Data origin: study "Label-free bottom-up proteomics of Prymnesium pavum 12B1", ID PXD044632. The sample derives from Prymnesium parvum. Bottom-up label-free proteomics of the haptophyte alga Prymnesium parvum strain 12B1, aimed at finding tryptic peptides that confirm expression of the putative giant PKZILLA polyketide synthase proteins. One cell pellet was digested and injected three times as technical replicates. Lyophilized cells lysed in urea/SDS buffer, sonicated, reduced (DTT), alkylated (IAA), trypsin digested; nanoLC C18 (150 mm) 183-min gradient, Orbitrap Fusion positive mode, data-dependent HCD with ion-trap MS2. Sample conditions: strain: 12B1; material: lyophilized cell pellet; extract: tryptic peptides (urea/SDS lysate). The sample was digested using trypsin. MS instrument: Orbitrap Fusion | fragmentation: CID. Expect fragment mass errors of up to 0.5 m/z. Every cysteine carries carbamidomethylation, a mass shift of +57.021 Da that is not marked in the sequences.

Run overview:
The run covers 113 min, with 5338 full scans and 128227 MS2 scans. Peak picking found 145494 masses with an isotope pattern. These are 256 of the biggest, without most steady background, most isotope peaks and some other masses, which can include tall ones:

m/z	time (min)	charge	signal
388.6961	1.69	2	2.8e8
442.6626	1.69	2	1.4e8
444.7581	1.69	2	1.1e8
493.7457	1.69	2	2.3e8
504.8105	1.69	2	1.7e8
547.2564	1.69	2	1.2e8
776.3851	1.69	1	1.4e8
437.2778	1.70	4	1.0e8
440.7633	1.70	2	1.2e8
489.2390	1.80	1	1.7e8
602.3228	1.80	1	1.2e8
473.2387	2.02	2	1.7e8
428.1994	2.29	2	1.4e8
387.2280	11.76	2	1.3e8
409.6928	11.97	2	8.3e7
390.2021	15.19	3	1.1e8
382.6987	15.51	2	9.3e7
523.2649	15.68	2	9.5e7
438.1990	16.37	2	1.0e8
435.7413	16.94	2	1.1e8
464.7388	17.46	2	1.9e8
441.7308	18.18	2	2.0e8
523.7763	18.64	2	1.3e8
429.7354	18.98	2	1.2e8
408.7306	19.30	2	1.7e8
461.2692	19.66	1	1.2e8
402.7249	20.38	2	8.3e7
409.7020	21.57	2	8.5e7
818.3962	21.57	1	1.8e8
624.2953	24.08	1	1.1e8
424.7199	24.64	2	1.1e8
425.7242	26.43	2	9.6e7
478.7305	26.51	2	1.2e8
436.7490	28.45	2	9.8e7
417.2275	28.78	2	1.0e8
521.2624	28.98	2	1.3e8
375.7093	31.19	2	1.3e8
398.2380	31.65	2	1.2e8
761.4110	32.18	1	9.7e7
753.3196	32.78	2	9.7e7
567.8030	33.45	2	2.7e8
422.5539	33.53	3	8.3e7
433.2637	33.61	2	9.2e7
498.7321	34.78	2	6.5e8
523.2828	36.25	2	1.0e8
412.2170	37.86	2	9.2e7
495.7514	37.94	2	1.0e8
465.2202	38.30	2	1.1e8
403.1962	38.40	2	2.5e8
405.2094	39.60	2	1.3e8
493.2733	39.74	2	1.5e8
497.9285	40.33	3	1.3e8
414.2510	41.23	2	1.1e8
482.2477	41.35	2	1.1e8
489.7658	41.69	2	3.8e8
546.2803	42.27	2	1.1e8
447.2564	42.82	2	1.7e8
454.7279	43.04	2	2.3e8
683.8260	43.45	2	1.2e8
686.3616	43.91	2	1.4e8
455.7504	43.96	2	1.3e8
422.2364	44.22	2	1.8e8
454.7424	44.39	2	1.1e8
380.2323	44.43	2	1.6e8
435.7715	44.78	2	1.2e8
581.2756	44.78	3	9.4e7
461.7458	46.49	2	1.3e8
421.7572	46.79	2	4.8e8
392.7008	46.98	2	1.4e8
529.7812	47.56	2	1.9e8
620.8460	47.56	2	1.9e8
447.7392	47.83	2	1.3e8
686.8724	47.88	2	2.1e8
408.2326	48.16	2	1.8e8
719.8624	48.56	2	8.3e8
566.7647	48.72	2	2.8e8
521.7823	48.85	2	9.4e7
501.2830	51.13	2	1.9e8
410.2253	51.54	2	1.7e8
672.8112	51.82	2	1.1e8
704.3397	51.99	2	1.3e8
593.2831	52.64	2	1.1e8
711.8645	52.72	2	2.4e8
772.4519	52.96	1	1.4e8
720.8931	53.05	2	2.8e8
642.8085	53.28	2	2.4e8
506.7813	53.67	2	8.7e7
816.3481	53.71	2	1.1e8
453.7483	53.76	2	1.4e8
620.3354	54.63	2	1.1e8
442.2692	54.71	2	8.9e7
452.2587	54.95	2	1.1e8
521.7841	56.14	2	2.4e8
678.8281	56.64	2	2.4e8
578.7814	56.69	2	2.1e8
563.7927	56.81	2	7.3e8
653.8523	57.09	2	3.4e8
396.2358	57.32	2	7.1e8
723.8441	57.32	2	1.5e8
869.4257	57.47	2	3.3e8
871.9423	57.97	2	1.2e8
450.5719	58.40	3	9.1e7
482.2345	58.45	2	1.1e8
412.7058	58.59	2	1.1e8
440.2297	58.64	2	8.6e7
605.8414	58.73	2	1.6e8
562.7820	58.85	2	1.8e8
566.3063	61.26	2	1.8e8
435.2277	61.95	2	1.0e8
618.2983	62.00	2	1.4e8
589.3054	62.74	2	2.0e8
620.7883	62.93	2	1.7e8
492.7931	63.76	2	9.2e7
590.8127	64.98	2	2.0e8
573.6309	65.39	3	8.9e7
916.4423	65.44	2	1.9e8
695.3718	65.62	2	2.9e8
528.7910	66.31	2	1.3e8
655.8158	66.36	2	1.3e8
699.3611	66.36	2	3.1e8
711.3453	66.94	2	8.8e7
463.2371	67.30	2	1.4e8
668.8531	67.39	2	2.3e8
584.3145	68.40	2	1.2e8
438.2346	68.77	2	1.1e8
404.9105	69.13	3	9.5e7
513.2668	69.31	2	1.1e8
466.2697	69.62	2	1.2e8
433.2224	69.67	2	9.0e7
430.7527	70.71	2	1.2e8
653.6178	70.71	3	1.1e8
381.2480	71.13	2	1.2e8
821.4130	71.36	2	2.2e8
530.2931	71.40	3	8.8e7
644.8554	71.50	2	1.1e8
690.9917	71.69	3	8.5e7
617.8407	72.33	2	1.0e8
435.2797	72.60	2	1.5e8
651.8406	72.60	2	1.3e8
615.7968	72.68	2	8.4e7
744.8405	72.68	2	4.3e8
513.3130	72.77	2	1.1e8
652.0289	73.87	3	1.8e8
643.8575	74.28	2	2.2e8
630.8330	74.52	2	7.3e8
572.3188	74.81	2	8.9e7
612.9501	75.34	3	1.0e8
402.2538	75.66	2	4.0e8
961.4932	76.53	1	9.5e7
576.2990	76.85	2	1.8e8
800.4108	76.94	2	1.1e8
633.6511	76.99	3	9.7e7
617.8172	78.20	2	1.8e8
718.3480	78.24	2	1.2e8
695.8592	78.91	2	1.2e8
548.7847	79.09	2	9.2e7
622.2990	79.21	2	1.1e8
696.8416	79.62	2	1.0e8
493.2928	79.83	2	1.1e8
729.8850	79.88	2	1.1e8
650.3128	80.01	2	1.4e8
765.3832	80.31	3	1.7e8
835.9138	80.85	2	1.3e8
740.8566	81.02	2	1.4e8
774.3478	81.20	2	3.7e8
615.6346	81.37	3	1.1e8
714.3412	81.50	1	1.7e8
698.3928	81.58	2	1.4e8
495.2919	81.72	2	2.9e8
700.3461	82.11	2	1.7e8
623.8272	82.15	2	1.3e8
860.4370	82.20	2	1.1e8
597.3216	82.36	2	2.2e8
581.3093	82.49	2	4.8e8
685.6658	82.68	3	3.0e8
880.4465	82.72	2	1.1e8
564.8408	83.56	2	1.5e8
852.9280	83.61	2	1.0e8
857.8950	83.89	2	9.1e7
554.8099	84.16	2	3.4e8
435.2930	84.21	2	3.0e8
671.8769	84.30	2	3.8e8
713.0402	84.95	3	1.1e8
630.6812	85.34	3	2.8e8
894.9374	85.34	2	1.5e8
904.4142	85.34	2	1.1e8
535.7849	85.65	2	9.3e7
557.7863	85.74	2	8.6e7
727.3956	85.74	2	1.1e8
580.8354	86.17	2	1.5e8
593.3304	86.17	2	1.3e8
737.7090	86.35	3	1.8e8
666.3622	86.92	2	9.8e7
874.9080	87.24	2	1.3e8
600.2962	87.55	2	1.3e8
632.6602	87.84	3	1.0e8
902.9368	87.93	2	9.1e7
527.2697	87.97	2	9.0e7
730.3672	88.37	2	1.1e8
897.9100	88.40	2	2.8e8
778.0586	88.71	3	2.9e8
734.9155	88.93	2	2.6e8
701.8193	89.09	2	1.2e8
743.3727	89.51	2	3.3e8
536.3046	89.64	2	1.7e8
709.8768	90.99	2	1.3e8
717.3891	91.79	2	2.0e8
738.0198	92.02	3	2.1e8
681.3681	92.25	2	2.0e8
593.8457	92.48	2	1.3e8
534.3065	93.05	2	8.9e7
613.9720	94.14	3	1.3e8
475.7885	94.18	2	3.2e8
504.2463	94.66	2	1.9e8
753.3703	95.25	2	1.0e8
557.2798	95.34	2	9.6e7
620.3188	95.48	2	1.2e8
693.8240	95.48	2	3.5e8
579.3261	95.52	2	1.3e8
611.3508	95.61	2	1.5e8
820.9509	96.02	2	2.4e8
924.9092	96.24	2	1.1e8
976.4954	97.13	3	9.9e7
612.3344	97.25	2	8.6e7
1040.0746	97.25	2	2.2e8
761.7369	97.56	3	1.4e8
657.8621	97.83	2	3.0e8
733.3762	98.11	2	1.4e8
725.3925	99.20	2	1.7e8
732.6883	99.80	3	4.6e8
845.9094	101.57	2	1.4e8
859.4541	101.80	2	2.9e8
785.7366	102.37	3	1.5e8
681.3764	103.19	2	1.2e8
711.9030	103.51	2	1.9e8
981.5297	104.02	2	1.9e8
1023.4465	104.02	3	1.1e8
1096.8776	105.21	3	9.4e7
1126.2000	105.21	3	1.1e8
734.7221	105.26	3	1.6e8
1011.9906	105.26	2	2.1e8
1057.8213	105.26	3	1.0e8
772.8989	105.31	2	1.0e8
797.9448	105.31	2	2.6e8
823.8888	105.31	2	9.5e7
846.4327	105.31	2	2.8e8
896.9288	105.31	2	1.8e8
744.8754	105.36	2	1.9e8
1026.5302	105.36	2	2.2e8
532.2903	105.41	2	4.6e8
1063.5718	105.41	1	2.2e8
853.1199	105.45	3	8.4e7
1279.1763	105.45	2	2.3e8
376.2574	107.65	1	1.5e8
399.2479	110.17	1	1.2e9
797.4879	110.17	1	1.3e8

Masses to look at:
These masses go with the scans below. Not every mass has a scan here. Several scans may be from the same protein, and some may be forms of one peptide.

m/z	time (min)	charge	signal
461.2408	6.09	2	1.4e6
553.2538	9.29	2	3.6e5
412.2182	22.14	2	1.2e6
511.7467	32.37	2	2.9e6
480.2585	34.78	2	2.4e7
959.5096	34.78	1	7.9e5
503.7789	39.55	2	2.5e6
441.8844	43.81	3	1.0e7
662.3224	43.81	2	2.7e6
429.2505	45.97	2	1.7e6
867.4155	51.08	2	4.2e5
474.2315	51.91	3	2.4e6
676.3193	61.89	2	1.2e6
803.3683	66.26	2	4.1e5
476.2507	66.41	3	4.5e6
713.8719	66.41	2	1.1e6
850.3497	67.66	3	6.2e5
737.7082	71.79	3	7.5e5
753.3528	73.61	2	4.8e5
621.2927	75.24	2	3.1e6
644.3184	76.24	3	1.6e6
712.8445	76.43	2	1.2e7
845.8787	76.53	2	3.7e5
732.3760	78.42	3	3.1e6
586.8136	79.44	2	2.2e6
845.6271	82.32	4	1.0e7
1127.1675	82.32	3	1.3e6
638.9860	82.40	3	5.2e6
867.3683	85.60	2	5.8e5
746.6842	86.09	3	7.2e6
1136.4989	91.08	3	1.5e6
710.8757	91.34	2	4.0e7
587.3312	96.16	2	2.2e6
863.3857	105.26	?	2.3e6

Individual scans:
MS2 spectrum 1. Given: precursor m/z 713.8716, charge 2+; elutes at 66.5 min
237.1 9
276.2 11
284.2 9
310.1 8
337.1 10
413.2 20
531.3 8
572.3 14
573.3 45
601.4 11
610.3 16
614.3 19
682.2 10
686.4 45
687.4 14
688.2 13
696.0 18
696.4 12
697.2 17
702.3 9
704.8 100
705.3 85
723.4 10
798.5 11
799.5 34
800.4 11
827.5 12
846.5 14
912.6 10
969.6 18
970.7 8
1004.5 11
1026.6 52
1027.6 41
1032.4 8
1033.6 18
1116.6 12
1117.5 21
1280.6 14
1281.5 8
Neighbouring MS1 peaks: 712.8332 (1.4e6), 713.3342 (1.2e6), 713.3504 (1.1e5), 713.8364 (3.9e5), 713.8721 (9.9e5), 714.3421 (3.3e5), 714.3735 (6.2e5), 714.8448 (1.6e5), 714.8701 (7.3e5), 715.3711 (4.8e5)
Plausible peptides:
1. EATVGGLILCHTR, 0.99
Assigned peaks:
y2: 276.2
b3-H2O: 284.2
y3: 413.2
y4: 573.3
b7-H2O: 610.3
y5: 686.4
y5 iso1: 687.4
precursor-H2O²⁺: 704.8
b8-H2O: 723.4
y6: 799.5
y6 iso1: 800.4
y7: 912.6
y8: 969.6
y8 iso1: 970.7
y9: 1026.6
y9 iso1: 1027.6

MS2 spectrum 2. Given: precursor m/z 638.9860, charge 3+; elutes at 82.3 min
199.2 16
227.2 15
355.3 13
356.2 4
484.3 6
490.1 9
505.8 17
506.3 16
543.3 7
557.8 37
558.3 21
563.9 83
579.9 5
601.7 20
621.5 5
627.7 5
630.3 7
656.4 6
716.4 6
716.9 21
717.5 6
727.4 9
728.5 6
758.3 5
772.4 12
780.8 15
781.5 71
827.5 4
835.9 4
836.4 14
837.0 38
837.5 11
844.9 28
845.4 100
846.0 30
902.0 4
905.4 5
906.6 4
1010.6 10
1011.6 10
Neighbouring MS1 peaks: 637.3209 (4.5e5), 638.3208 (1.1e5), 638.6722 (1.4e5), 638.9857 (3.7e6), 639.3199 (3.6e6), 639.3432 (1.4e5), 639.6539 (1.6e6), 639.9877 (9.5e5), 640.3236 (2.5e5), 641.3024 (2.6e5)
Plausible peptides:
1. LLQECNFPSVAIHAGMK, 0.99
Assigned peaks:
a2: 199.2
b2: 227.2
b3: 355.3
b3 iso1: 356.2
b4: 484.3
y10²⁺: 505.8
y5: 543.3
y15³⁺: 563.9
y16³⁺: 601.7
b11-H2O²⁺: 621.5
b11²⁺: 630.3
y6: 656.4
y13²⁺: 716.4
y7: 727.4
b6: 758.3
y14-NH3²⁺ or y14-H2O²⁺: 772.4
y14²⁺: 780.8
y15-H2O²⁺: 835.9
y15²⁺: 844.9
b7: 905.4
y10: 1010.6

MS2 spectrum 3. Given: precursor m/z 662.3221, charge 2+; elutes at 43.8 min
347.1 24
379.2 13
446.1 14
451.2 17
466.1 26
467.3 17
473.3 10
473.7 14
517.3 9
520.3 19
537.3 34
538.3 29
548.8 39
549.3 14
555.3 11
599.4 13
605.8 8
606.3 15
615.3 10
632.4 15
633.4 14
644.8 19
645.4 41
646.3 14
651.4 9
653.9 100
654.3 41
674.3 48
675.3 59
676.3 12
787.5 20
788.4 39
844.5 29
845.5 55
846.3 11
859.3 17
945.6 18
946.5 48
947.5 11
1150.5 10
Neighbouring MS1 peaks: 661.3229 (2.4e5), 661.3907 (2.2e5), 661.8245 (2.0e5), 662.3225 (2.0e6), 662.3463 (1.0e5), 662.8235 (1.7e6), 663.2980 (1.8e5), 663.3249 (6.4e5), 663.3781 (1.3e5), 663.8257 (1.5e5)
Plausible peptides:
1. GGTYTGIHASGFR, 0.99
Assigned peaks:
b4 or y3: 379.2
y9²⁺ or b10²⁺: 473.3
y5-NH3: 520.3
y5 or b6: 537.3
b7-H2O: 632.4
y6: 674.3
y7: 787.5
y8: 844.5
y9: 945.6

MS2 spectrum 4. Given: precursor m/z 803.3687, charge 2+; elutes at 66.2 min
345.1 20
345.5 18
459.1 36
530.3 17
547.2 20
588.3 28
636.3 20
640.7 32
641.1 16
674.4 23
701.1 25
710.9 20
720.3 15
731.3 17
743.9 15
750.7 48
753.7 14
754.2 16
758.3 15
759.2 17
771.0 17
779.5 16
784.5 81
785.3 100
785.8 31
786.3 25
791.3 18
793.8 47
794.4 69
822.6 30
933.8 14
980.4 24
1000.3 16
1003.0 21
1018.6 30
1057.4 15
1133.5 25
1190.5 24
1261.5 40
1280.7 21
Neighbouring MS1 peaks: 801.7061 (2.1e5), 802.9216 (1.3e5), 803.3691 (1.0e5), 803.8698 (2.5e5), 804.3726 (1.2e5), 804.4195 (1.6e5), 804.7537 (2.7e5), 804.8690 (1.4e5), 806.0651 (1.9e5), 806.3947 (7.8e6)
Plausible peptides:
1. NIYGTSGEPVGDAPAAS, 0.90
Assigned peaks:
y4: 345.1
y7: 588.3
b6: 636.3
y9: 784.5
precursor-H2O²⁺: 794.4
b8: 822.6
b10: 1018.6
y12 or b11-H2O: 1057.4
b12: 1190.5
b13: 1261.5

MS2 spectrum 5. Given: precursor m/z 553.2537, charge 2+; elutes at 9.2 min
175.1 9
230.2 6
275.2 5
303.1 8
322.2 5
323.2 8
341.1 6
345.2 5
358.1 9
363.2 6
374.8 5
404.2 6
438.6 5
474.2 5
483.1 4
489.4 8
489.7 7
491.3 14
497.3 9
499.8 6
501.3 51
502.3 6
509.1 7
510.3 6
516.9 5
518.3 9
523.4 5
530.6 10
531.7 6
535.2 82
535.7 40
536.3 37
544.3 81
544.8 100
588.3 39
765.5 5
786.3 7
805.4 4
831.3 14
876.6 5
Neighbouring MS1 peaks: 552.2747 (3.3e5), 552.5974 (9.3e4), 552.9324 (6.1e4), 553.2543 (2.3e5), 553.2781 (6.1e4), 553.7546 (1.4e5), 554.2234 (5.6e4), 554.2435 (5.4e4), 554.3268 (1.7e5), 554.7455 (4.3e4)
Plausible peptides:
1. QTAGCSPTGAR, 0.99
Assigned peaks:
y1: 175.1
b2: 230.2
y3: 303.1
b4-NH3: 341.1
b4: 358.1
y7²⁺: 374.8
y4: 404.2
y10²⁺: 489.4
y5: 501.3
y5 iso1: 502.3
b5: 518.3
precursor-H2O²⁺: 544.3
y6: 588.3
b8-NH3: 786.3
y8: 805.4

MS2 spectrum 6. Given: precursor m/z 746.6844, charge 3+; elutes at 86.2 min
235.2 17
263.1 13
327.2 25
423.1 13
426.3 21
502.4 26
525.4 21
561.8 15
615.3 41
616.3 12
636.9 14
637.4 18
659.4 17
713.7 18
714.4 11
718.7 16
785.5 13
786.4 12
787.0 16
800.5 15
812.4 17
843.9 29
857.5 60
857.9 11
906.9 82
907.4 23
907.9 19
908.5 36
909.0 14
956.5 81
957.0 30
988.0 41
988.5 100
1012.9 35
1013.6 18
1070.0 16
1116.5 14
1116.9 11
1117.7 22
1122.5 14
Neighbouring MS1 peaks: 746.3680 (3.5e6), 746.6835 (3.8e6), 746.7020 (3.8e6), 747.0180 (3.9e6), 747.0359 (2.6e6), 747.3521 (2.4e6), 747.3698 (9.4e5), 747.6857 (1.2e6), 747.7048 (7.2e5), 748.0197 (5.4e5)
Plausible peptides:
1. VNIVVNYDMPDSSDTYLHR, 0.90
Assigned peaks:
b3: 327.2
b4: 426.3
b5: 525.4
y12²⁺: 718.7
b7-NH3: 785.5
y13²⁺: 800.5
y14²⁺: 857.5
y15²⁺: 906.9
y16²⁺: 956.5
y17²⁺: 1012.9
y18²⁺: 1070.0

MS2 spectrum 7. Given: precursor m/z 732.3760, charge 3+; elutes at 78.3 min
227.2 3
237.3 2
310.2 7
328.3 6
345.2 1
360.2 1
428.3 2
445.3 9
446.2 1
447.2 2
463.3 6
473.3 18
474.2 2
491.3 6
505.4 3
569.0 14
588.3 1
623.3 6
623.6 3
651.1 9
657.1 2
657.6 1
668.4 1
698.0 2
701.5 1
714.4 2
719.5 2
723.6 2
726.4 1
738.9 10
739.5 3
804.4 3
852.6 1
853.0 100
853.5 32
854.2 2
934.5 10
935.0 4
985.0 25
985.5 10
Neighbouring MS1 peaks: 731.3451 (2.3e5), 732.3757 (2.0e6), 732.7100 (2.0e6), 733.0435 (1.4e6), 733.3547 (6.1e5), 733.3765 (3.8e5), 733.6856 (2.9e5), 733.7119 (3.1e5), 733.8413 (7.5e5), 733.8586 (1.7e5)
Plausible peptides:
1. LLTYPMPPASDGHAQQVLTR, 0.90
Assigned peaks:
b2: 227.2
b3-H2O: 310.2
b3: 328.3
y12³⁺: 428.3
a4: 463.3
b4-H2O: 473.3
b4-H2O iso1: 474.2
b4: 491.3
y9²⁺: 505.4
y16³⁺: 569.0
y17³⁺: 623.6
y18-H2O³⁺: 651.1
y14²⁺: 738.9
y15²⁺: 804.4
y16²⁺: 853.0
y17²⁺: 934.5
y18²⁺: 985.0

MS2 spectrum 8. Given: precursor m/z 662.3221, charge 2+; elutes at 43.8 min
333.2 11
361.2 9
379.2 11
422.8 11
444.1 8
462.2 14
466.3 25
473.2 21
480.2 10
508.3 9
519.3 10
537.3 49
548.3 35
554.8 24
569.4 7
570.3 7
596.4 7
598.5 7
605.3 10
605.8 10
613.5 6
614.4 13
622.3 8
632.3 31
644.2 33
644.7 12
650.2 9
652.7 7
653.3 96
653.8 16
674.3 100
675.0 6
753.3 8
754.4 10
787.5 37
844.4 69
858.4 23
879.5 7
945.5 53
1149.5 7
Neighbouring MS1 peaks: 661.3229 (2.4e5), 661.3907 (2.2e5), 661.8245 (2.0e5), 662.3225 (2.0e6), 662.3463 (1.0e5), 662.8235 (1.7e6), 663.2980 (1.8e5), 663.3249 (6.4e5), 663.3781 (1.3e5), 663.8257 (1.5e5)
Same precursor as scan 3 and at about the same time. The peaks in common include that scan's y6, y7, y8 and y9.
Plausible peptides:
1. GGTYTGIHASGFR, 0.99
Assigned peaks:
b4-H2O or y3-H2O: 361.2
b4 or y3: 379.2
y8²⁺: 422.8
b5-H2O: 462.2
y4: 466.3
y9²⁺ or b10²⁺: 473.2
b5: 480.2
b6-H2O or y5-H2O: 519.3
y5 or b6: 537.3
y10²⁺: 554.8
y11-H2O²⁺: 596.4
y11²⁺: 605.3
a7: 622.3
b7-H2O: 632.3
b7: 650.2
precursor-H2O²⁺: 653.3
y6: 674.3
y7: 787.5
y8: 844.4
b9: 858.4
y9: 945.5
b12: 1149.5

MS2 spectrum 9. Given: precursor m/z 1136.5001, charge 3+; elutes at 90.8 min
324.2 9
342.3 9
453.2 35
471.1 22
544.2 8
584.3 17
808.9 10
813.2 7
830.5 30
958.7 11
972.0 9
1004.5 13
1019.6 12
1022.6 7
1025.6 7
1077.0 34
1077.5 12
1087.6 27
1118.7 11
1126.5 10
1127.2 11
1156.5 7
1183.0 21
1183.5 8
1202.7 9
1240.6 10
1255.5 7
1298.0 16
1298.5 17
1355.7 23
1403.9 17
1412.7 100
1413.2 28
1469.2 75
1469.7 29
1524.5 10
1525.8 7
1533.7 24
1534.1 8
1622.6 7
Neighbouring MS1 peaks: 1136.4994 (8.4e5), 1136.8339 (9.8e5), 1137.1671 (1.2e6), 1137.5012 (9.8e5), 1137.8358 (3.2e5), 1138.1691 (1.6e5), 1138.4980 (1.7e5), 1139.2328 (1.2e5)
Plausible peptides:
1. [Formyl]-PDTELNDDDLVDYEEDEAVDEKPSEEIKK, 0.90
Assigned peaks:
b3-H2O: 324.2
b4-H2O: 453.2
b4: 471.1
y9²⁺: 544.2
b5: 584.3
y14²⁺: 808.9
b7: 813.2
y7: 830.5
y8: 958.7
y17²⁺: 1019.6
y18²⁺: 1077.0
y9: 1087.6
y19²⁺: 1126.5
b10: 1156.5
y20²⁺: 1183.0
y10: 1202.7
y21²⁺: 1240.6
b11: 1255.5
y22²⁺: 1298.5
y23²⁺ or y12-NH3: 1355.7
y24²⁺: 1412.7
y25²⁺: 1469.2
y26²⁺: 1534.1

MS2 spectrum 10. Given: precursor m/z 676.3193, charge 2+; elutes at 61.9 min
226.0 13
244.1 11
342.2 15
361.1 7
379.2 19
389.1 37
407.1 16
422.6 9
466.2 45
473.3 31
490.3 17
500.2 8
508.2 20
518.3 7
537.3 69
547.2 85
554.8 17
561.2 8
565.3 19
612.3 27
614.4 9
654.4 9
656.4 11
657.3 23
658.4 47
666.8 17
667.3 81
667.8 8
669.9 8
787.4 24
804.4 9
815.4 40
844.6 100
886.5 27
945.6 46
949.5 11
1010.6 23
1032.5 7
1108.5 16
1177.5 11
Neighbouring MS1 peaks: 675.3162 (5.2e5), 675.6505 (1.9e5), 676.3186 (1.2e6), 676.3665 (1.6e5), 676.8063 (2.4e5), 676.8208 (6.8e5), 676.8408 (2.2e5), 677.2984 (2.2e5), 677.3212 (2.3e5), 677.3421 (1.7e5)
Compared with scan 3, the neutral mass is about 27.99 Da heavier. The peaks in common include that scan's y7, y8 and y9.
Plausible peptides:
1. [Formyl]-GGTYTGIHASGFR, 0.90
Assigned peaks:
b3-H2O: 226.0
b3: 244.1
y3-H2O: 361.1
y3: 379.2
b4-H2O: 389.1
b4: 407.1
y8²⁺: 422.6
y4: 466.2
y9²⁺: 473.3
b5-H2O: 490.3
b5: 508.2
y5: 537.3
b6-H2O: 547.2
y10²⁺: 554.8
b6: 565.3
y6-NH3: 657.3
precursor-H2O²⁺: 667.3
y7: 787.4
b8: 815.4
y8: 844.6
b9: 886.5
y9: 945.6
y10: 1108.5
b12: 1177.5

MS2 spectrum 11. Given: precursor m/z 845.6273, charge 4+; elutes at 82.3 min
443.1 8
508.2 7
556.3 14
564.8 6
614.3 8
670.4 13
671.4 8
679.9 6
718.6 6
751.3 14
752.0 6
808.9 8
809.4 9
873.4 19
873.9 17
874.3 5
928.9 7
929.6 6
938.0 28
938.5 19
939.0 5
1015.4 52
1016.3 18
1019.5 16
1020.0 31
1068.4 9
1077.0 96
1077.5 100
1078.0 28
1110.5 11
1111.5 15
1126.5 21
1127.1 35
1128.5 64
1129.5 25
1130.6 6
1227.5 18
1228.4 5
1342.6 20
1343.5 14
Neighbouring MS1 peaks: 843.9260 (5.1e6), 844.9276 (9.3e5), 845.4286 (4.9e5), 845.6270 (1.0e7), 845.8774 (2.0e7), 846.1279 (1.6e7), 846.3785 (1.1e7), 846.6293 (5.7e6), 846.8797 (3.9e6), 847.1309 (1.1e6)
Relative to scan 9, the neutral mass is about 28.00 Da lighter. The peaks in common include scan 9's y17²⁺, y18²⁺ and y19²⁺. Moved by the same mass: scan 9's b4 to 443.1, b5 to 556.3, b10 to 1128.5, b11 to 1227.5.
Plausible peptides:
1. PDTELNDDDLVDYEEDEAVDEKPSEEIKK, 0.90
Assigned peaks:
b4: 443.1
b9²⁺: 508.2
b5: 556.3
b10²⁺: 564.8
b11²⁺: 614.3
b6: 670.4
b6 iso1: 671.4
y18³⁺: 718.6
y13²⁺ or y19³⁺: 751.3
y14²⁺ or b14-H2O²⁺: 808.9
y15²⁺ or b15-H2O²⁺: 873.4
y16-H2O²⁺: 928.9
y16²⁺: 938.0
b9: 1015.4
b9 iso1: 1016.3
y17²⁺: 1019.5
y18²⁺: 1077.0
b10-H2O: 1110.5
b10-NH3: 1111.5
y19²⁺: 1126.5
b10: 1128.5
b10 iso1: 1129.5
b11: 1227.5
b11 iso1: 1228.4
b12: 1342.6
b12 iso1: 1343.5

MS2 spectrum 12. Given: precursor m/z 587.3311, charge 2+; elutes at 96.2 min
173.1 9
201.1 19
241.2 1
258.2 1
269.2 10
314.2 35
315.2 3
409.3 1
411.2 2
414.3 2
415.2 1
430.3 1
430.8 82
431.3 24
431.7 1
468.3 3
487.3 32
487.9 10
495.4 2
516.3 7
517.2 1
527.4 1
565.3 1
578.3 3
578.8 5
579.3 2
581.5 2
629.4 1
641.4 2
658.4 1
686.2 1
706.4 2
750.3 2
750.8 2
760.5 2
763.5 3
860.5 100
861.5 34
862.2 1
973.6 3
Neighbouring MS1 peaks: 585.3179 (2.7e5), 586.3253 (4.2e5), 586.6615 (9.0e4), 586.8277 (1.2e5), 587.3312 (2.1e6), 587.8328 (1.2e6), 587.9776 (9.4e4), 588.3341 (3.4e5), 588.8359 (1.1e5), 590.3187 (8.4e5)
Plausible peptides:
1. SLLPGPLSFSR, 0.99
Assigned peaks:
a2: 173.1
b2: 201.1
b3: 314.2
y8²⁺: 430.8
b5: 468.3
y9²⁺: 487.3
b6: 565.3
precursor-H2O²⁺: 578.3
y6: 706.4
y7: 763.5
y8: 860.5
y8 iso1: 861.5
y9: 973.6

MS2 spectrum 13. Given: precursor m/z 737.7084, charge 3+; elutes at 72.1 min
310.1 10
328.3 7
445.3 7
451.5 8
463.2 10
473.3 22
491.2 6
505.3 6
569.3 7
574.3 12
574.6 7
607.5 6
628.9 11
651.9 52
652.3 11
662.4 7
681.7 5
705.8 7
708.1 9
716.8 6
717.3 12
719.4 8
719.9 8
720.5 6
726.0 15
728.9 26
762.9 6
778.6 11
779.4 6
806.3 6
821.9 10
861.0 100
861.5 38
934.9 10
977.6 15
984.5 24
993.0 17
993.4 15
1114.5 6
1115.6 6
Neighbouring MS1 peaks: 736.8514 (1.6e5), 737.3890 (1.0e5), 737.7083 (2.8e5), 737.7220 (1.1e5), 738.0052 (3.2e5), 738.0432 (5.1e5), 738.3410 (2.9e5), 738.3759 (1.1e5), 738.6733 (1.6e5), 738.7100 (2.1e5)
Relative to scan 7, this peptide measures about 16.00 Da heavier. Shared peaks include scan 7's b3, b4 and y9²⁺. Moved by the same mass, divided by the ion's charge: scan 7's y16²⁺ to 861.0, y16³⁺ to 574.3, y17³⁺ to 628.9, y18²⁺ to 993.0.
Plausible peptides:
1. LLTYPM[Oxidation]PPASDGHAQQVLTR, 0.60
Assigned peaks:
b3-H2O: 310.1
b3: 328.3
a4: 463.2
b4-H2O: 473.3
b4: 491.2
y9²⁺: 505.3
y16³⁺: 574.3
y17³⁺: 628.9
b6-H2O: 717.3
y16²⁺: 861.0
y18-NH3²⁺ or y18-H2O²⁺: 984.5
y18²⁺: 993.0

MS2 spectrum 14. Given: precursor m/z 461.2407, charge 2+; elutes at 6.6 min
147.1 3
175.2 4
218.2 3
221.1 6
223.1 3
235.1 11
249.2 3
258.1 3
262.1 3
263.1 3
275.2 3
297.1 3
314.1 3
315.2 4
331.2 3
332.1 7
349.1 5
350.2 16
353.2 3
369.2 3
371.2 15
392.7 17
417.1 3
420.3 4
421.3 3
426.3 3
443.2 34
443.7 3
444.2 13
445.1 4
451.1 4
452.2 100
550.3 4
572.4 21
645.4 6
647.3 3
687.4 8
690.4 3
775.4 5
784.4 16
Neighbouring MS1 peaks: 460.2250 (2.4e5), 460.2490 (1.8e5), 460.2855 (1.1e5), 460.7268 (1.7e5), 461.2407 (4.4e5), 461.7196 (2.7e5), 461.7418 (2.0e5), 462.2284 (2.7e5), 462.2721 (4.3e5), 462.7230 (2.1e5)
Plausible peptides:
1. HPDPTVQK, 0.99
Assigned peaks:
y1: 147.1
b2: 235.1
y2-NH3: 258.1
y2: 275.2
b3-H2O: 332.1
b3: 350.2
y7²⁺: 392.7
precursor-H2O²⁺: 452.2
y5: 572.4
b6: 647.3
y6: 687.4
b7: 775.4
y7: 784.4

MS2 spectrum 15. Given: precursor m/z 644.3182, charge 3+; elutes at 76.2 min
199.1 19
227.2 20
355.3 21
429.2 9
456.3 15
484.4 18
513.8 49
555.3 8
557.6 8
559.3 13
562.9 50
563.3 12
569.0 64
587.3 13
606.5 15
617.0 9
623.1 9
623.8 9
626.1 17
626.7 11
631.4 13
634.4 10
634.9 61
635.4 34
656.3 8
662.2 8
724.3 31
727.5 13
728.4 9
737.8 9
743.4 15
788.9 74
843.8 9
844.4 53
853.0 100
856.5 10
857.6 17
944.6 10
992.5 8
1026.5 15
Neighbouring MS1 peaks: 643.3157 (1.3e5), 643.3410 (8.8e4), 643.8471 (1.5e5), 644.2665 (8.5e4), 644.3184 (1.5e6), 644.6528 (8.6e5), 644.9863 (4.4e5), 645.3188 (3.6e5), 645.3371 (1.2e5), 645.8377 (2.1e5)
Relative to scan 2, this peptide measures about 16.00 Da heavier. Recurring here: that scan's b2, b3 and b4. Moved by the same mass, divided by the ion's charge: that scan's y5 to 559.3, y7 to 743.4, y10 to 1026.5, y10²⁺ to 513.8, y13²⁺ to 724.3.
Plausible peptides:
1. LLQECNFPSVAIHAGM[Oxidation]K, 0.90
Assigned peaks:
a2: 199.1
b2: 227.2
b3: 355.3
a4 or y9-H2O²⁺: 456.3
b4: 484.4
y10²⁺: 513.8
y5: 559.3
y15³⁺: 569.0
y11²⁺: 587.3
y12-H2O²⁺: 635.4
y13²⁺: 724.3
y7: 743.4
y14²⁺: 788.9
y15²⁺: 853.0
y10: 1026.5

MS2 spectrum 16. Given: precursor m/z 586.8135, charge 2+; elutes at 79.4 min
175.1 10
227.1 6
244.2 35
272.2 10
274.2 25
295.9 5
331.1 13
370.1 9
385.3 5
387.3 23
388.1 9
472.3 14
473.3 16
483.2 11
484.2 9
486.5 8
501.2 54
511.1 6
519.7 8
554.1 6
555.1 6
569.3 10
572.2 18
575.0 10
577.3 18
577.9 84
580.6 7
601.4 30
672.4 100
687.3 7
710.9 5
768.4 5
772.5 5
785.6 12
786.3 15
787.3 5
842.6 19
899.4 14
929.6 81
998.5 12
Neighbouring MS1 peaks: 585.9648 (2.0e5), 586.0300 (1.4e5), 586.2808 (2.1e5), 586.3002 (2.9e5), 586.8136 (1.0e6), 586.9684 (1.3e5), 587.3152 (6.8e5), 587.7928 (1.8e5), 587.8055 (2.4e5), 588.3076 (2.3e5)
Plausible peptides:
1. DQSGIADVLVR, 0.99
Assigned peaks:
y1: 175.1
b2-NH3: 227.1
b2: 244.2
y2: 274.2
b3: 331.1
b4-H2O: 370.1
y3: 387.3
a5: 473.3
b5-H2O: 483.2
y4: 486.5
b5: 501.2
b6-NH3: 555.1
b6: 572.2
precursor-H2O²⁺: 577.9
y5: 601.4
y6: 672.4
b7: 687.3
b8-H2O: 768.4
y7: 785.6
b8: 786.3
b8 iso1: 787.3
y8: 842.6
b9: 899.4
y9: 929.6
b10: 998.5

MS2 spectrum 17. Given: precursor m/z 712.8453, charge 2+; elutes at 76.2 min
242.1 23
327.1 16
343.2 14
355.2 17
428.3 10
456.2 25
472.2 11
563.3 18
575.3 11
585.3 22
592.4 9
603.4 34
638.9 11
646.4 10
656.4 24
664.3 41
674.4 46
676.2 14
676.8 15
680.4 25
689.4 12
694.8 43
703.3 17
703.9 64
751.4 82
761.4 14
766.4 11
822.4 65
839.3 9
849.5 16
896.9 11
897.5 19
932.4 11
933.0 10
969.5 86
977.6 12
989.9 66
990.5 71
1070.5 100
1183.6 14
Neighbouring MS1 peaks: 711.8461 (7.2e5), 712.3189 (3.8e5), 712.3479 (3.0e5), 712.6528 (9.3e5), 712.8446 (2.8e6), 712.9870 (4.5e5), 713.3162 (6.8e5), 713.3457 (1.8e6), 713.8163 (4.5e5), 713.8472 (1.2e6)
Plausible peptides:
1. GLAITFASTDDDAK, 0.99
Assigned peaks:
b3: 242.1
b4: 355.2
a5: 428.3
b5: 456.2
y5: 563.3
b6-H2O: 585.3
y11²⁺: 592.4
b6: 603.4
b7-H2O: 656.4
y6: 664.3
b7: 674.4
precursor-H2O²⁺: 703.9
y7: 751.4
b8: 761.4
y8: 822.4
y9: 969.5
b10: 977.6
y10: 1070.5
y11: 1183.6

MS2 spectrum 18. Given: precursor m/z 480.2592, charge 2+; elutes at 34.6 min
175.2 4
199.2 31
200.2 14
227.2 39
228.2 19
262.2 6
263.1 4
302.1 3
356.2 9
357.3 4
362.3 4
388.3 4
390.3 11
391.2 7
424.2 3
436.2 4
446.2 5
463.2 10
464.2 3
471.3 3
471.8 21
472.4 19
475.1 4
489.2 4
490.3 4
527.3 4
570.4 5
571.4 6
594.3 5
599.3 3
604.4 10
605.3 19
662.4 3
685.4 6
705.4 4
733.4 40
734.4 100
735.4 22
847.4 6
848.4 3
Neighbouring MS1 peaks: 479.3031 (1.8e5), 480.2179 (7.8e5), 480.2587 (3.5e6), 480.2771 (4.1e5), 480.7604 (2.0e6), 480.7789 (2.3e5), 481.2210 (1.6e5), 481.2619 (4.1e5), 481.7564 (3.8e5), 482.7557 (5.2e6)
Plausible peptides:
1. ILEDVQSR, 0.99
Assigned peaks:
y1: 175.2
a2: 199.2
b2: 227.2
y2: 262.2
b3: 356.2
y3: 390.3
b5: 570.4
y5: 604.4
y6: 733.4

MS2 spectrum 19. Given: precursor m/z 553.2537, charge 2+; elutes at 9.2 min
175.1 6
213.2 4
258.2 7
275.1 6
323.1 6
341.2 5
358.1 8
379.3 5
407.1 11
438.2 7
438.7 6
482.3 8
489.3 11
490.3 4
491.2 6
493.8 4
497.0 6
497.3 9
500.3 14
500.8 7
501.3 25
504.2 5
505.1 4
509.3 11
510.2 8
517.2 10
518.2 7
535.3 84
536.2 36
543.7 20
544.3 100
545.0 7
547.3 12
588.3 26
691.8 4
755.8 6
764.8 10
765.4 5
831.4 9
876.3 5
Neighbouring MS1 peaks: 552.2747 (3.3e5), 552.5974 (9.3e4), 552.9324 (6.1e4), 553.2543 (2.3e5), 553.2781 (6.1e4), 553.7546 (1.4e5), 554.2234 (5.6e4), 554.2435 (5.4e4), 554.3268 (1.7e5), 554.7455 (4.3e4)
Same precursor as scan 5 and at about the same time. Shared peaks include scan 5's b4, b5, y1, y5, y6 and y10²⁺.
Plausible peptides:
1. QTAGCSPTGAR, 0.99
Assigned peaks:
y1: 175.1
b2-NH3: 213.2
b4-NH3: 341.2
b4: 358.1
y9²⁺: 438.7
y10²⁺: 489.3
b5-H2O: 500.3
y5: 501.3
b5: 518.2
precursor-H2O²⁺: 544.3
y6: 588.3
y9: 876.3

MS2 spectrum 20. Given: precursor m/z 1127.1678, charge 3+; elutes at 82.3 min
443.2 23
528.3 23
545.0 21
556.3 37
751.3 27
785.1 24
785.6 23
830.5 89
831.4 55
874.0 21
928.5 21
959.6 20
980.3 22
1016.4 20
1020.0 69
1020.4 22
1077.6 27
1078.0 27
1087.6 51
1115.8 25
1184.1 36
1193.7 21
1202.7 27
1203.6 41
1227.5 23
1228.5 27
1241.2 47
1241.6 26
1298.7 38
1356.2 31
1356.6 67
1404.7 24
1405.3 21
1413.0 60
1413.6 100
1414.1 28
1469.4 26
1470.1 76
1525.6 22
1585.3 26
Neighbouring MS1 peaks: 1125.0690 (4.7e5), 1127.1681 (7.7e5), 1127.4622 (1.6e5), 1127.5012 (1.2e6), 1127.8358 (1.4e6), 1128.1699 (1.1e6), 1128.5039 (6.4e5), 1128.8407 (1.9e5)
The same neutral mass as scan 11, at another charge and at about the same time. Shared peaks include scan 11's b4, b5, b11 and y17²⁺.
Plausible peptides:
1. PDTELNDDDLVDYEEDEAVDEKPSEEIKK, 0.90
Assigned peaks:
b4: 443.2
a5: 528.3
b5: 556.3
y13²⁺ or y19³⁺: 751.3
b7: 785.1
y7: 830.5
y7 iso1: 831.4
y17²⁺: 1020.0
y9: 1087.6
y10: 1202.7
b11: 1227.5
y24²⁺: 1413.0
y25²⁺: 1469.4

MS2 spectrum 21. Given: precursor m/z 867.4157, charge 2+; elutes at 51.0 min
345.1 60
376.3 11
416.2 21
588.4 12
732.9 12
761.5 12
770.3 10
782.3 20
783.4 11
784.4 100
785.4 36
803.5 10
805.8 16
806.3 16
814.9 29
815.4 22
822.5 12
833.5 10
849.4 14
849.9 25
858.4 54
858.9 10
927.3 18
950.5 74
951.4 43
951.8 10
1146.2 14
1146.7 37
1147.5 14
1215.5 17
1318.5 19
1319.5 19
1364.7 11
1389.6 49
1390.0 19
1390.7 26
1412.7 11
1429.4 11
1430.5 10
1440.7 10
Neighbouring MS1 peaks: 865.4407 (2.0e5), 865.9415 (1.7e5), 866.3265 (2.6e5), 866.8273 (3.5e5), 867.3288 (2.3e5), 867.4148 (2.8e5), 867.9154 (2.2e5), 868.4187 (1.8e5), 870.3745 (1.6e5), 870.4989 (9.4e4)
Relative to scan 4, the neutral mass is about 128.09 Da heavier. Recurring here: that scan's y4, y7 and y9. Moved by the same mass: scan 4's b8 to 950.5 (b9 here), b10 to 1146.7 (b11 here), b12 to 1318.5 (b13 here), b13 to 1389.6 (b14 here).
Plausible peptides:
1. KNIYGTSGEPVGDAPAAS, 0.90
Assigned peaks:
y4: 345.1
y5: 416.2
y7: 588.4
y9: 784.4
y9 iso1: 785.4
b8-H2O: 803.5
b17²⁺: 814.9
precursor-H2O²⁺: 858.4
b9: 950.5
b9 iso1: 951.4
b11: 1146.7
b11 iso1: 1147.5
y14: 1215.5
b13: 1318.5
b13 iso1: 1319.5
b14: 1389.6

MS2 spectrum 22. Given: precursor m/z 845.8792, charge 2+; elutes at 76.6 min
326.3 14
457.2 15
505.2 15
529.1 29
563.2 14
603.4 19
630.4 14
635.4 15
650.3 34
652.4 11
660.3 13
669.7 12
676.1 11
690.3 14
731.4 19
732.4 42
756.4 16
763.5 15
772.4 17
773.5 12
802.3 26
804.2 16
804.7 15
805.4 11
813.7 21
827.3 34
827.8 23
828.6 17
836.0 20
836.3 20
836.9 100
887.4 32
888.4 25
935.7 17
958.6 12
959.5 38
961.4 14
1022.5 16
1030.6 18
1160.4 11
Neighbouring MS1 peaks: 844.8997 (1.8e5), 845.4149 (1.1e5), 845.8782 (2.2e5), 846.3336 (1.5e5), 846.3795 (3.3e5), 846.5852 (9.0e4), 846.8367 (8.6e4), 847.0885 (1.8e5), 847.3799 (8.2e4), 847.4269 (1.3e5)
Plausible peptides:
1. QVM[Oxidation]M[Oxidation]FSATLSQEMR, 0.99
Assigned peaks:
b4-NH3: 505.2
y4: 563.2
y5: 650.3
b5-NH3: 652.4
y12²⁺: 732.4
b6: 756.4
y6: 763.5
b7: 827.3
precursor-H2O²⁺: 836.9
y8: 935.7
y9: 1022.5

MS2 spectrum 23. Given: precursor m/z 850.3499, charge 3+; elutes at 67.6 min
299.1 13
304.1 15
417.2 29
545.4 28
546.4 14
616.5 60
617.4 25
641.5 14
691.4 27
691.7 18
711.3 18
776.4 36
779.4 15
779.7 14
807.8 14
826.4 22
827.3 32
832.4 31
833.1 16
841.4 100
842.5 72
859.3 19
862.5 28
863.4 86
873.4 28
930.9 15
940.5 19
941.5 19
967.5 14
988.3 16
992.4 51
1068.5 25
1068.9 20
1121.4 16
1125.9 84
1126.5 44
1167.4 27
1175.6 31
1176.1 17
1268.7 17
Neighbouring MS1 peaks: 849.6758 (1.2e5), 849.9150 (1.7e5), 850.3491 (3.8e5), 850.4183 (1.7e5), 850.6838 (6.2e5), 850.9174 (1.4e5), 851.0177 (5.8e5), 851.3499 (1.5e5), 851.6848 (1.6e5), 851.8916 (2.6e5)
Plausible peptides:
1. GAAVDCDHPPFTCEESCAQLER, 0.99
Assigned peaks:
b4: 299.1
y2: 304.1
y3: 417.2
y4: 545.4
y4 iso1: 546.4
y5: 616.5
y5 iso1: 617.4
y10²⁺: 641.5
y11²⁺: 691.7
y6: 776.4
b14²⁺: 779.4
y20³⁺: 807.8
b8: 826.4
y14²⁺: 862.5
y7: 863.4
y15²⁺: 930.9
b17²⁺: 967.5
y16²⁺: 988.3
y8: 992.4
y17²⁺: 1068.5
y9: 1121.4
y18²⁺: 1125.9
y19²⁺: 1175.6

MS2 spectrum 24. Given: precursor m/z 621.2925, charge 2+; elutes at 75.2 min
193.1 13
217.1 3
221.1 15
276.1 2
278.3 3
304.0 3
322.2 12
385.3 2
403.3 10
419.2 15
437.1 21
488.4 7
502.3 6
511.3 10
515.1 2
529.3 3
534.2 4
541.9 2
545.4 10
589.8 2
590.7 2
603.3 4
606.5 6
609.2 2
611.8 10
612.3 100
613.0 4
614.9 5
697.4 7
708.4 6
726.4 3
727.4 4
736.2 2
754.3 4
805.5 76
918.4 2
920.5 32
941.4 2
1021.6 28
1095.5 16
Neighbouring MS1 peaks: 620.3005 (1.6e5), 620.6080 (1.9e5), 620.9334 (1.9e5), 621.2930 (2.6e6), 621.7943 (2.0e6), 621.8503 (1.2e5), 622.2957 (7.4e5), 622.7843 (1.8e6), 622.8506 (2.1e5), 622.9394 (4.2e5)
Plausible peptides:
1. GYTDPYGPLMK, 0.99
Assigned peaks:
a2: 193.1
b2: 221.1
y2: 278.3
b3-H2O: 304.0
b3: 322.2
y7²⁺: 403.3
b4-H2O: 419.2
b4: 437.1
y4: 488.4
y9-H2O²⁺: 502.3
y9²⁺: 511.3
b5: 534.2
y5: 545.4
precursor-H2O²⁺: 612.3
b6: 697.4
y6: 708.4
a7: 726.4
b7-H2O: 736.2
b7: 754.3
y7: 805.5
y8: 920.5
y9: 1021.6
b10: 1095.5

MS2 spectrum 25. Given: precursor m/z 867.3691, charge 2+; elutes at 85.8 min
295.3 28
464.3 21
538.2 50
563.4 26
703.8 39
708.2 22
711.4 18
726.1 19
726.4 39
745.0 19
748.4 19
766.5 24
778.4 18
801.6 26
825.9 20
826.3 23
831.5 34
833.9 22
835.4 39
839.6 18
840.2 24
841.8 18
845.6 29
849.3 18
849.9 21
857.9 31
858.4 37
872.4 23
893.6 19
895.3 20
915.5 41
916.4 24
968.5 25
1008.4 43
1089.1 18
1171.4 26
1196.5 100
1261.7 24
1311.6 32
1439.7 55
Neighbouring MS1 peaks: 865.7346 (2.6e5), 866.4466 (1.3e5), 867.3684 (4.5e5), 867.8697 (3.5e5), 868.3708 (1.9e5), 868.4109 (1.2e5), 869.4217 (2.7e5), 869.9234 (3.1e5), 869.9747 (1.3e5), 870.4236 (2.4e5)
Plausible peptides:
1. FM[Oxidation]QDPMEIYVDDSK, 0.99
Assigned peaks:
b2: 295.3
y4: 464.3
b4: 538.2
y5: 563.4
y6-H2O: 708.2
y12-H2O²⁺: 711.4
y6: 726.4
b6-H2O: 748.4
b6: 766.5
y7: 839.6
precursor-H2O²⁺: 858.4
b7: 895.3
y8: 968.5
b8: 1008.4
b9: 1171.4
y10: 1196.5
y11: 1311.6
y12: 1439.7

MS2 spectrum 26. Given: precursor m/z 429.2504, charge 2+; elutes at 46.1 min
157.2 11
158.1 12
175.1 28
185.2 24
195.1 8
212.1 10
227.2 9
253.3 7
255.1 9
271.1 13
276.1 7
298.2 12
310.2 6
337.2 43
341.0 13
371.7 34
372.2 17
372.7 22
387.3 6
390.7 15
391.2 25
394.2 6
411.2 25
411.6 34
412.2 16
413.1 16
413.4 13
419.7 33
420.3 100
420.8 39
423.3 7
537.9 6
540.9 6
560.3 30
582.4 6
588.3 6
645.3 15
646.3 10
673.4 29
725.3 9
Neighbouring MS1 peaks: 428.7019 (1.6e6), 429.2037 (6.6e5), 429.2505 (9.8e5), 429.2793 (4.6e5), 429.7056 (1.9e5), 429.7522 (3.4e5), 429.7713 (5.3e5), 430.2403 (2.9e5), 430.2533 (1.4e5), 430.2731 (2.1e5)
Plausible peptides:
1. LALFHTR, 0.99
Assigned peaks:
a2 or y1-H2O: 157.2
y1-NH3: 158.1
y1: 175.1
b2: 185.2
y2: 276.1
b3: 298.2
y5²⁺: 337.2
precursor-H2O²⁺: 420.3
y4: 560.3
b5: 582.4
y5: 673.4

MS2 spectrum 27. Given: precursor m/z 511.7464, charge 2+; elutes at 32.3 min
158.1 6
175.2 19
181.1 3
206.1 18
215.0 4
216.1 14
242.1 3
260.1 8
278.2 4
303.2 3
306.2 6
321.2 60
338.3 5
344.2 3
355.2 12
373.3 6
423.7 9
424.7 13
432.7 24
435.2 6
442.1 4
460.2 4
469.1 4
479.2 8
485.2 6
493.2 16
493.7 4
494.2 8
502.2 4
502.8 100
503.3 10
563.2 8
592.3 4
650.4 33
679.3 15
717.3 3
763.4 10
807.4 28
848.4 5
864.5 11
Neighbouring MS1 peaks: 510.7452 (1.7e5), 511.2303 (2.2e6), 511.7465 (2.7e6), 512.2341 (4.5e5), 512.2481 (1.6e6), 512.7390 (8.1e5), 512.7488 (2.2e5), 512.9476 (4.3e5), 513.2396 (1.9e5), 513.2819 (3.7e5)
Relative to scan 22, this peptide measures about 668.27 Da lighter. The peaks in common include that scan's y4, y5 and y6.
Plausible peptides:
1. SATLSQEMR, 0.99
Assigned peaks:
y1-NH3: 158.1
y1: 175.2
b3-H2O: 242.1
b3: 260.1
y2: 306.2
b4-H2O: 355.2
b4: 373.3
y7-H2O²⁺: 423.7
y7²⁺: 432.7
y3: 435.2
b5: 460.2
precursor-H2O²⁺: 502.8
y4: 563.2
y5: 650.4
b7: 717.3
y6: 763.4
b8: 848.4
y7: 864.5

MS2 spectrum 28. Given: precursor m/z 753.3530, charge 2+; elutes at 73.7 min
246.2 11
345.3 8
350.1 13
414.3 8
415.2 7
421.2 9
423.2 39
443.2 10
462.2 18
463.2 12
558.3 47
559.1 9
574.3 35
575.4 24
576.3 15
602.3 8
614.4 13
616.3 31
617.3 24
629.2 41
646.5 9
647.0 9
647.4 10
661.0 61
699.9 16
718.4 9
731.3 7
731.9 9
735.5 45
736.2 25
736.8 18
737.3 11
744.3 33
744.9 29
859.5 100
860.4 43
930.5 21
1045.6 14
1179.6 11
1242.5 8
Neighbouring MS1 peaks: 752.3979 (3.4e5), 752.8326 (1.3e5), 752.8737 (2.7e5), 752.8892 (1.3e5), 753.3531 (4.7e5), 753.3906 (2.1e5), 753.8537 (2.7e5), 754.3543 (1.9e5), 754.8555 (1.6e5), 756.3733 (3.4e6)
Plausible peptides:
1. EPSFDAPCGSLVAR, 0.95
Assigned peaks:
y2: 246.2
y3: 345.3
b4-H2O: 443.2
b5-H2O: 558.3
b5-H2O iso1: 559.1
b5: 576.3
y6: 602.3
b6-H2O: 629.2
b6: 647.4
y8: 859.5
y8 iso1: 860.4
y9: 930.5
y10: 1045.6
b12-H2O: 1242.5

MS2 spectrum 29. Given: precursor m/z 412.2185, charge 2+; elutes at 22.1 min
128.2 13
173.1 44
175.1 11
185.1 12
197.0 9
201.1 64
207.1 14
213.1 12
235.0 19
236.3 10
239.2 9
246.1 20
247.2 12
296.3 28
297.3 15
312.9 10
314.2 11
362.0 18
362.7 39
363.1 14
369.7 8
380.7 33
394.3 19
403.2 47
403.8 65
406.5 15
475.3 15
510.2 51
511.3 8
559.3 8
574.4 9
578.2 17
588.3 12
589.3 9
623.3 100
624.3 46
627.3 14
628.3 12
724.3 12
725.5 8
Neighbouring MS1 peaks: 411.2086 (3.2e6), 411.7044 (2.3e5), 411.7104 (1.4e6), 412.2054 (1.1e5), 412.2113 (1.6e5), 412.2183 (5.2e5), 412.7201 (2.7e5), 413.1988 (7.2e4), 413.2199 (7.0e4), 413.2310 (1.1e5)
Plausible peptides:
1. VTLSTM[Oxidation]R, 0.98
Assigned peaks:
a2: 173.1
y1: 175.1
b2: 201.1
b3-H2O: 296.3
b3: 314.2
y6²⁺: 362.7
precursor-H2O²⁺: 403.2
y4: 510.2
y4 iso1: 511.3
y5: 623.3
y5 iso1: 624.3
y6: 724.3

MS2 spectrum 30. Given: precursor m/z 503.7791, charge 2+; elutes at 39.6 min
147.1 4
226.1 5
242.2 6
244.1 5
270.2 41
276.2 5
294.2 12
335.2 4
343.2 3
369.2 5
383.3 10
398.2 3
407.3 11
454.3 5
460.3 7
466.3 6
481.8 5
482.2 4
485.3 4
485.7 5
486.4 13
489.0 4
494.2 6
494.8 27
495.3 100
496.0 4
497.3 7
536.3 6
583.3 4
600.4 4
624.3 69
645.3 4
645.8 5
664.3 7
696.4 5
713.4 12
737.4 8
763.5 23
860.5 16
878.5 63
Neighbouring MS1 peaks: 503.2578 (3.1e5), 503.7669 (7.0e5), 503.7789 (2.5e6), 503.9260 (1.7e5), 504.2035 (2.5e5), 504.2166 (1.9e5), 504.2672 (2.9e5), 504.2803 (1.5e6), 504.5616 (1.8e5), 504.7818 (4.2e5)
Plausible peptides:
1. KDVQEIFK, 0.99
Assigned peaks:
y1: 147.1
b2-H2O: 226.1
b2: 244.1
y2-H2O: 276.2
y2: 294.2
b3: 343.2
y3: 407.3
b4-NH3: 454.3
precursor-H2O²⁺: 494.8
y4: 536.3
b5-NH3: 583.3
b5: 600.4
y5: 664.3
b6-NH3: 696.4
b6: 713.4
y6: 763.5
b7: 860.5
y7: 878.5

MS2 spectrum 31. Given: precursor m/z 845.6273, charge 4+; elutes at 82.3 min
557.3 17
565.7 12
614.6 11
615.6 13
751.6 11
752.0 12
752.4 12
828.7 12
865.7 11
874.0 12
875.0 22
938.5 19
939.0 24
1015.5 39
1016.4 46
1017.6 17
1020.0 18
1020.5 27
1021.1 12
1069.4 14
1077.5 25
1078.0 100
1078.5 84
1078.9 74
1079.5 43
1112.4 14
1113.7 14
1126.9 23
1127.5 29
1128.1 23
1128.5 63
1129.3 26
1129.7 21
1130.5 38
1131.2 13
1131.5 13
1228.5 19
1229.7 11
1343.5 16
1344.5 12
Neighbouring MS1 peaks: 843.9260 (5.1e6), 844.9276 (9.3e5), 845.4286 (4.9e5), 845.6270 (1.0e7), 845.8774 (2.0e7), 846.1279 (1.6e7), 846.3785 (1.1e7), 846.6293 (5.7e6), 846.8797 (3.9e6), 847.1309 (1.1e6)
The same precursor as scan 11 and at about the same time. The peaks in common include that scan's b9, b10, y18²⁺ and y19²⁺.
Plausible peptides:
1. PDTELNDDDLVDYEEDEAVDEKPSEEIKK, 0.60
Assigned peaks:
y13²⁺ or y19³⁺: 751.6
b9: 1015.5
y18²⁺: 1077.5
b28³⁺: 1078.5
y19²⁺: 1126.9
b10: 1128.5

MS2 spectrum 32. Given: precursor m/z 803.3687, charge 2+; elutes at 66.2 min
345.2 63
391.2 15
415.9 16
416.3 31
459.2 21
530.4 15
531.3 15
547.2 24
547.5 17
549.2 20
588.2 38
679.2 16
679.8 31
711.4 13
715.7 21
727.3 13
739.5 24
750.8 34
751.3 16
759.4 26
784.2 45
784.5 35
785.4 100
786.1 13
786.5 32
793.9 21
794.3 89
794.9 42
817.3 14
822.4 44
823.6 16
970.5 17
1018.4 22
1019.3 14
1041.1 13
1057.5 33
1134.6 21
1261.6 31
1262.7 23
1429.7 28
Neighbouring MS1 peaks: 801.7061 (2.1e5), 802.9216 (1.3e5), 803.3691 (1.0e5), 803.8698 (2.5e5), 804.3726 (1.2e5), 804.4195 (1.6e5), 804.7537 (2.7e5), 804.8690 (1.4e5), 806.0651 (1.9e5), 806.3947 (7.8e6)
The same precursor as scan 4 and at about the same time. The peaks in common include that scan's b8, b10, b13, y4, y7 and y9.
Plausible peptides:
1. NIYGTSGEPVGDAPAAS, 0.99
Assigned peaks:
y4: 345.2
b3: 391.2
y5: 416.3
b5: 549.2
y7: 588.2
y9: 784.2
precursor-H2O²⁺: 794.3
b8: 822.4
b8 iso1: 823.6
y11: 970.5
b10: 1018.4
b10 iso1: 1019.3
y12: 1057.5
b13: 1261.6
b13 iso1: 1262.7
b15: 1429.7

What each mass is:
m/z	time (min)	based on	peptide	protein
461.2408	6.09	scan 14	HPDPTVQK	V-type proton ATPase subunit H (A0AB34J4X6)
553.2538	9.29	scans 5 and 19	QTAGCSPTGAR	J domain-containing protein (A0AB34IQW2)
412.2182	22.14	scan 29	VTLSTM[Oxidation]R	V-type proton ATPase subunit H (A0AB34J4X6)
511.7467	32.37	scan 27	SATLSQEMR	RNA helicase (A0AB34J456)
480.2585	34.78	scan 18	ILEDVQSR	RNA helicase (A0AB34J456)
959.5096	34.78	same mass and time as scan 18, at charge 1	ILEDVQSR	RNA helicase (A0AB34J456)
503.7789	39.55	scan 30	KDVQEIFK	RNA helicase (A0AB34J456)
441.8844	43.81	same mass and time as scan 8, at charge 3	GGTYTGIHASGFR	RNA helicase (A0AB34J456)
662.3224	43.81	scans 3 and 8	GGTYTGIHASGFR	RNA helicase (A0AB34J456)
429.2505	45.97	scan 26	LALFHTR	V-type proton ATPase subunit H (A0AB34J4X6)
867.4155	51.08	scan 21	KNIYGTSGEPVGDAPAAS	Plastid lipid-associated protein/fibrillin conserved domain-containing protein (A0AB34ISY6)
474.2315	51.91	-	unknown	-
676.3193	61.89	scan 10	[Formyl]-GGTYTGIHASGFR	RNA helicase (A0AB34J456)
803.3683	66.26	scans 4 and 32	NIYGTSGEPVGDAPAAS	Plastid lipid-associated protein/fibrillin conserved domain-containing protein (A0AB34ISY6)
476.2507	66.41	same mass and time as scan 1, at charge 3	EATVGGLILCHTR	RNA helicase (A0AB34J456)
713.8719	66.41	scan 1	EATVGGLILCHTR	RNA helicase (A0AB34J456)
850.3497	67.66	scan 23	GAAVDCDHPPFTCEESCAQLER	J domain-containing protein (A0AB34IQW2)
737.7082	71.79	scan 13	LLTYPM[Oxidation]PPASDGHAQQVLTR (uncertain)	V-type proton ATPase subunit H (A0AB34J4X6), if the peptide is right
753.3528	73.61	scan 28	EPSFDAPCGSLVAR	J domain-containing protein (A0AB34IQW2)
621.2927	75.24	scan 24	GYTDPYGPLMK	V-type proton ATPase subunit H (A0AB34J4X6)
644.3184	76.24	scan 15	LLQECNFPSVAIHAGM[Oxidation]K	RNA helicase (A0AB34J456)
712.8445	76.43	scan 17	GLAITFASTDDDAK	RNA helicase (A0AB34J456)
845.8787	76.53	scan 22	QVM[Oxidation]M[Oxidation]FSATLSQEMR	RNA helicase (A0AB34J456)
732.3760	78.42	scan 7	LLTYPMPPASDGHAQQVLTR	V-type proton ATPase subunit H (A0AB34J4X6)
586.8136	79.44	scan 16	DQSGIADVLVR	Plastid lipid-associated protein/fibrillin conserved domain-containing protein (A0AB34ISY6)
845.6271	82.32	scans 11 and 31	PDTELNDDDLVDYEEDEAVDEKPSEEIKK	RNA helicase (A0AB34J456)
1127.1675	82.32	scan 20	PDTELNDDDLVDYEEDEAVDEKPSEEIKK	RNA helicase (A0AB34J456)
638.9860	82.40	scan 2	LLQECNFPSVAIHAGMK	RNA helicase (A0AB34J456)
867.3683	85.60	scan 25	FM[Oxidation]QDPMEIYVDDSK	RNA helicase (A0AB34J456)
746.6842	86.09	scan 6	VNIVVNYDMPDSSDTYLHR	RNA helicase (A0AB34J456)
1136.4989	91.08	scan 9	[Formyl]-PDTELNDDDLVDYEEDEAVDEKPSEEIKK	RNA helicase (A0AB34J456)
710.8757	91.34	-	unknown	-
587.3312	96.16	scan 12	SLLPGPLSFSR	Plastid lipid-associated protein/fibrillin conserved domain-containing protein (A0AB34ISY6)
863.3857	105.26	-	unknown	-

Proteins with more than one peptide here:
- Scans 1, 2, 3, 6, 8, 9, 10, 11, 15, 17, 18, 20, 22, 25, 27 and 30: 11 peptides of RNA helicase (AB1Y20_005435, A0AB34J456). These scans cover residues 2-43, 106-118, 204-211, 218-231, 237-250, 300-316, 350-368 and 379-400 of its 420 residues. Scan 31 may belong here too.
- Scans 4, 12, 16, 21 and 32: 4 peptides of Plastid lipid-associated protein/fibrillin conserved domain-containing protein (AB1Y20_010951, A0AB34ISY6). These scans cover residues 198-208 and 224-252 of its 252 residues.
- Scans 5, 19, 23 and 28: 3 peptides of J domain-containing protein (AB1Y20_010362, A0AB34IQW2). These scans cover residues 22-46 and 59-80 of its 384 residues.
- Scans 7, 14, 24, 26 and 29: 5 peptides of V-type proton ATPase subunit H (AB1Y20_004978, A0AB34J4X6). These scans cover residues 55-61, 112-122, 142-161, 279-285 and 430-437 of its 457 residues. Scan 13 may belong here too.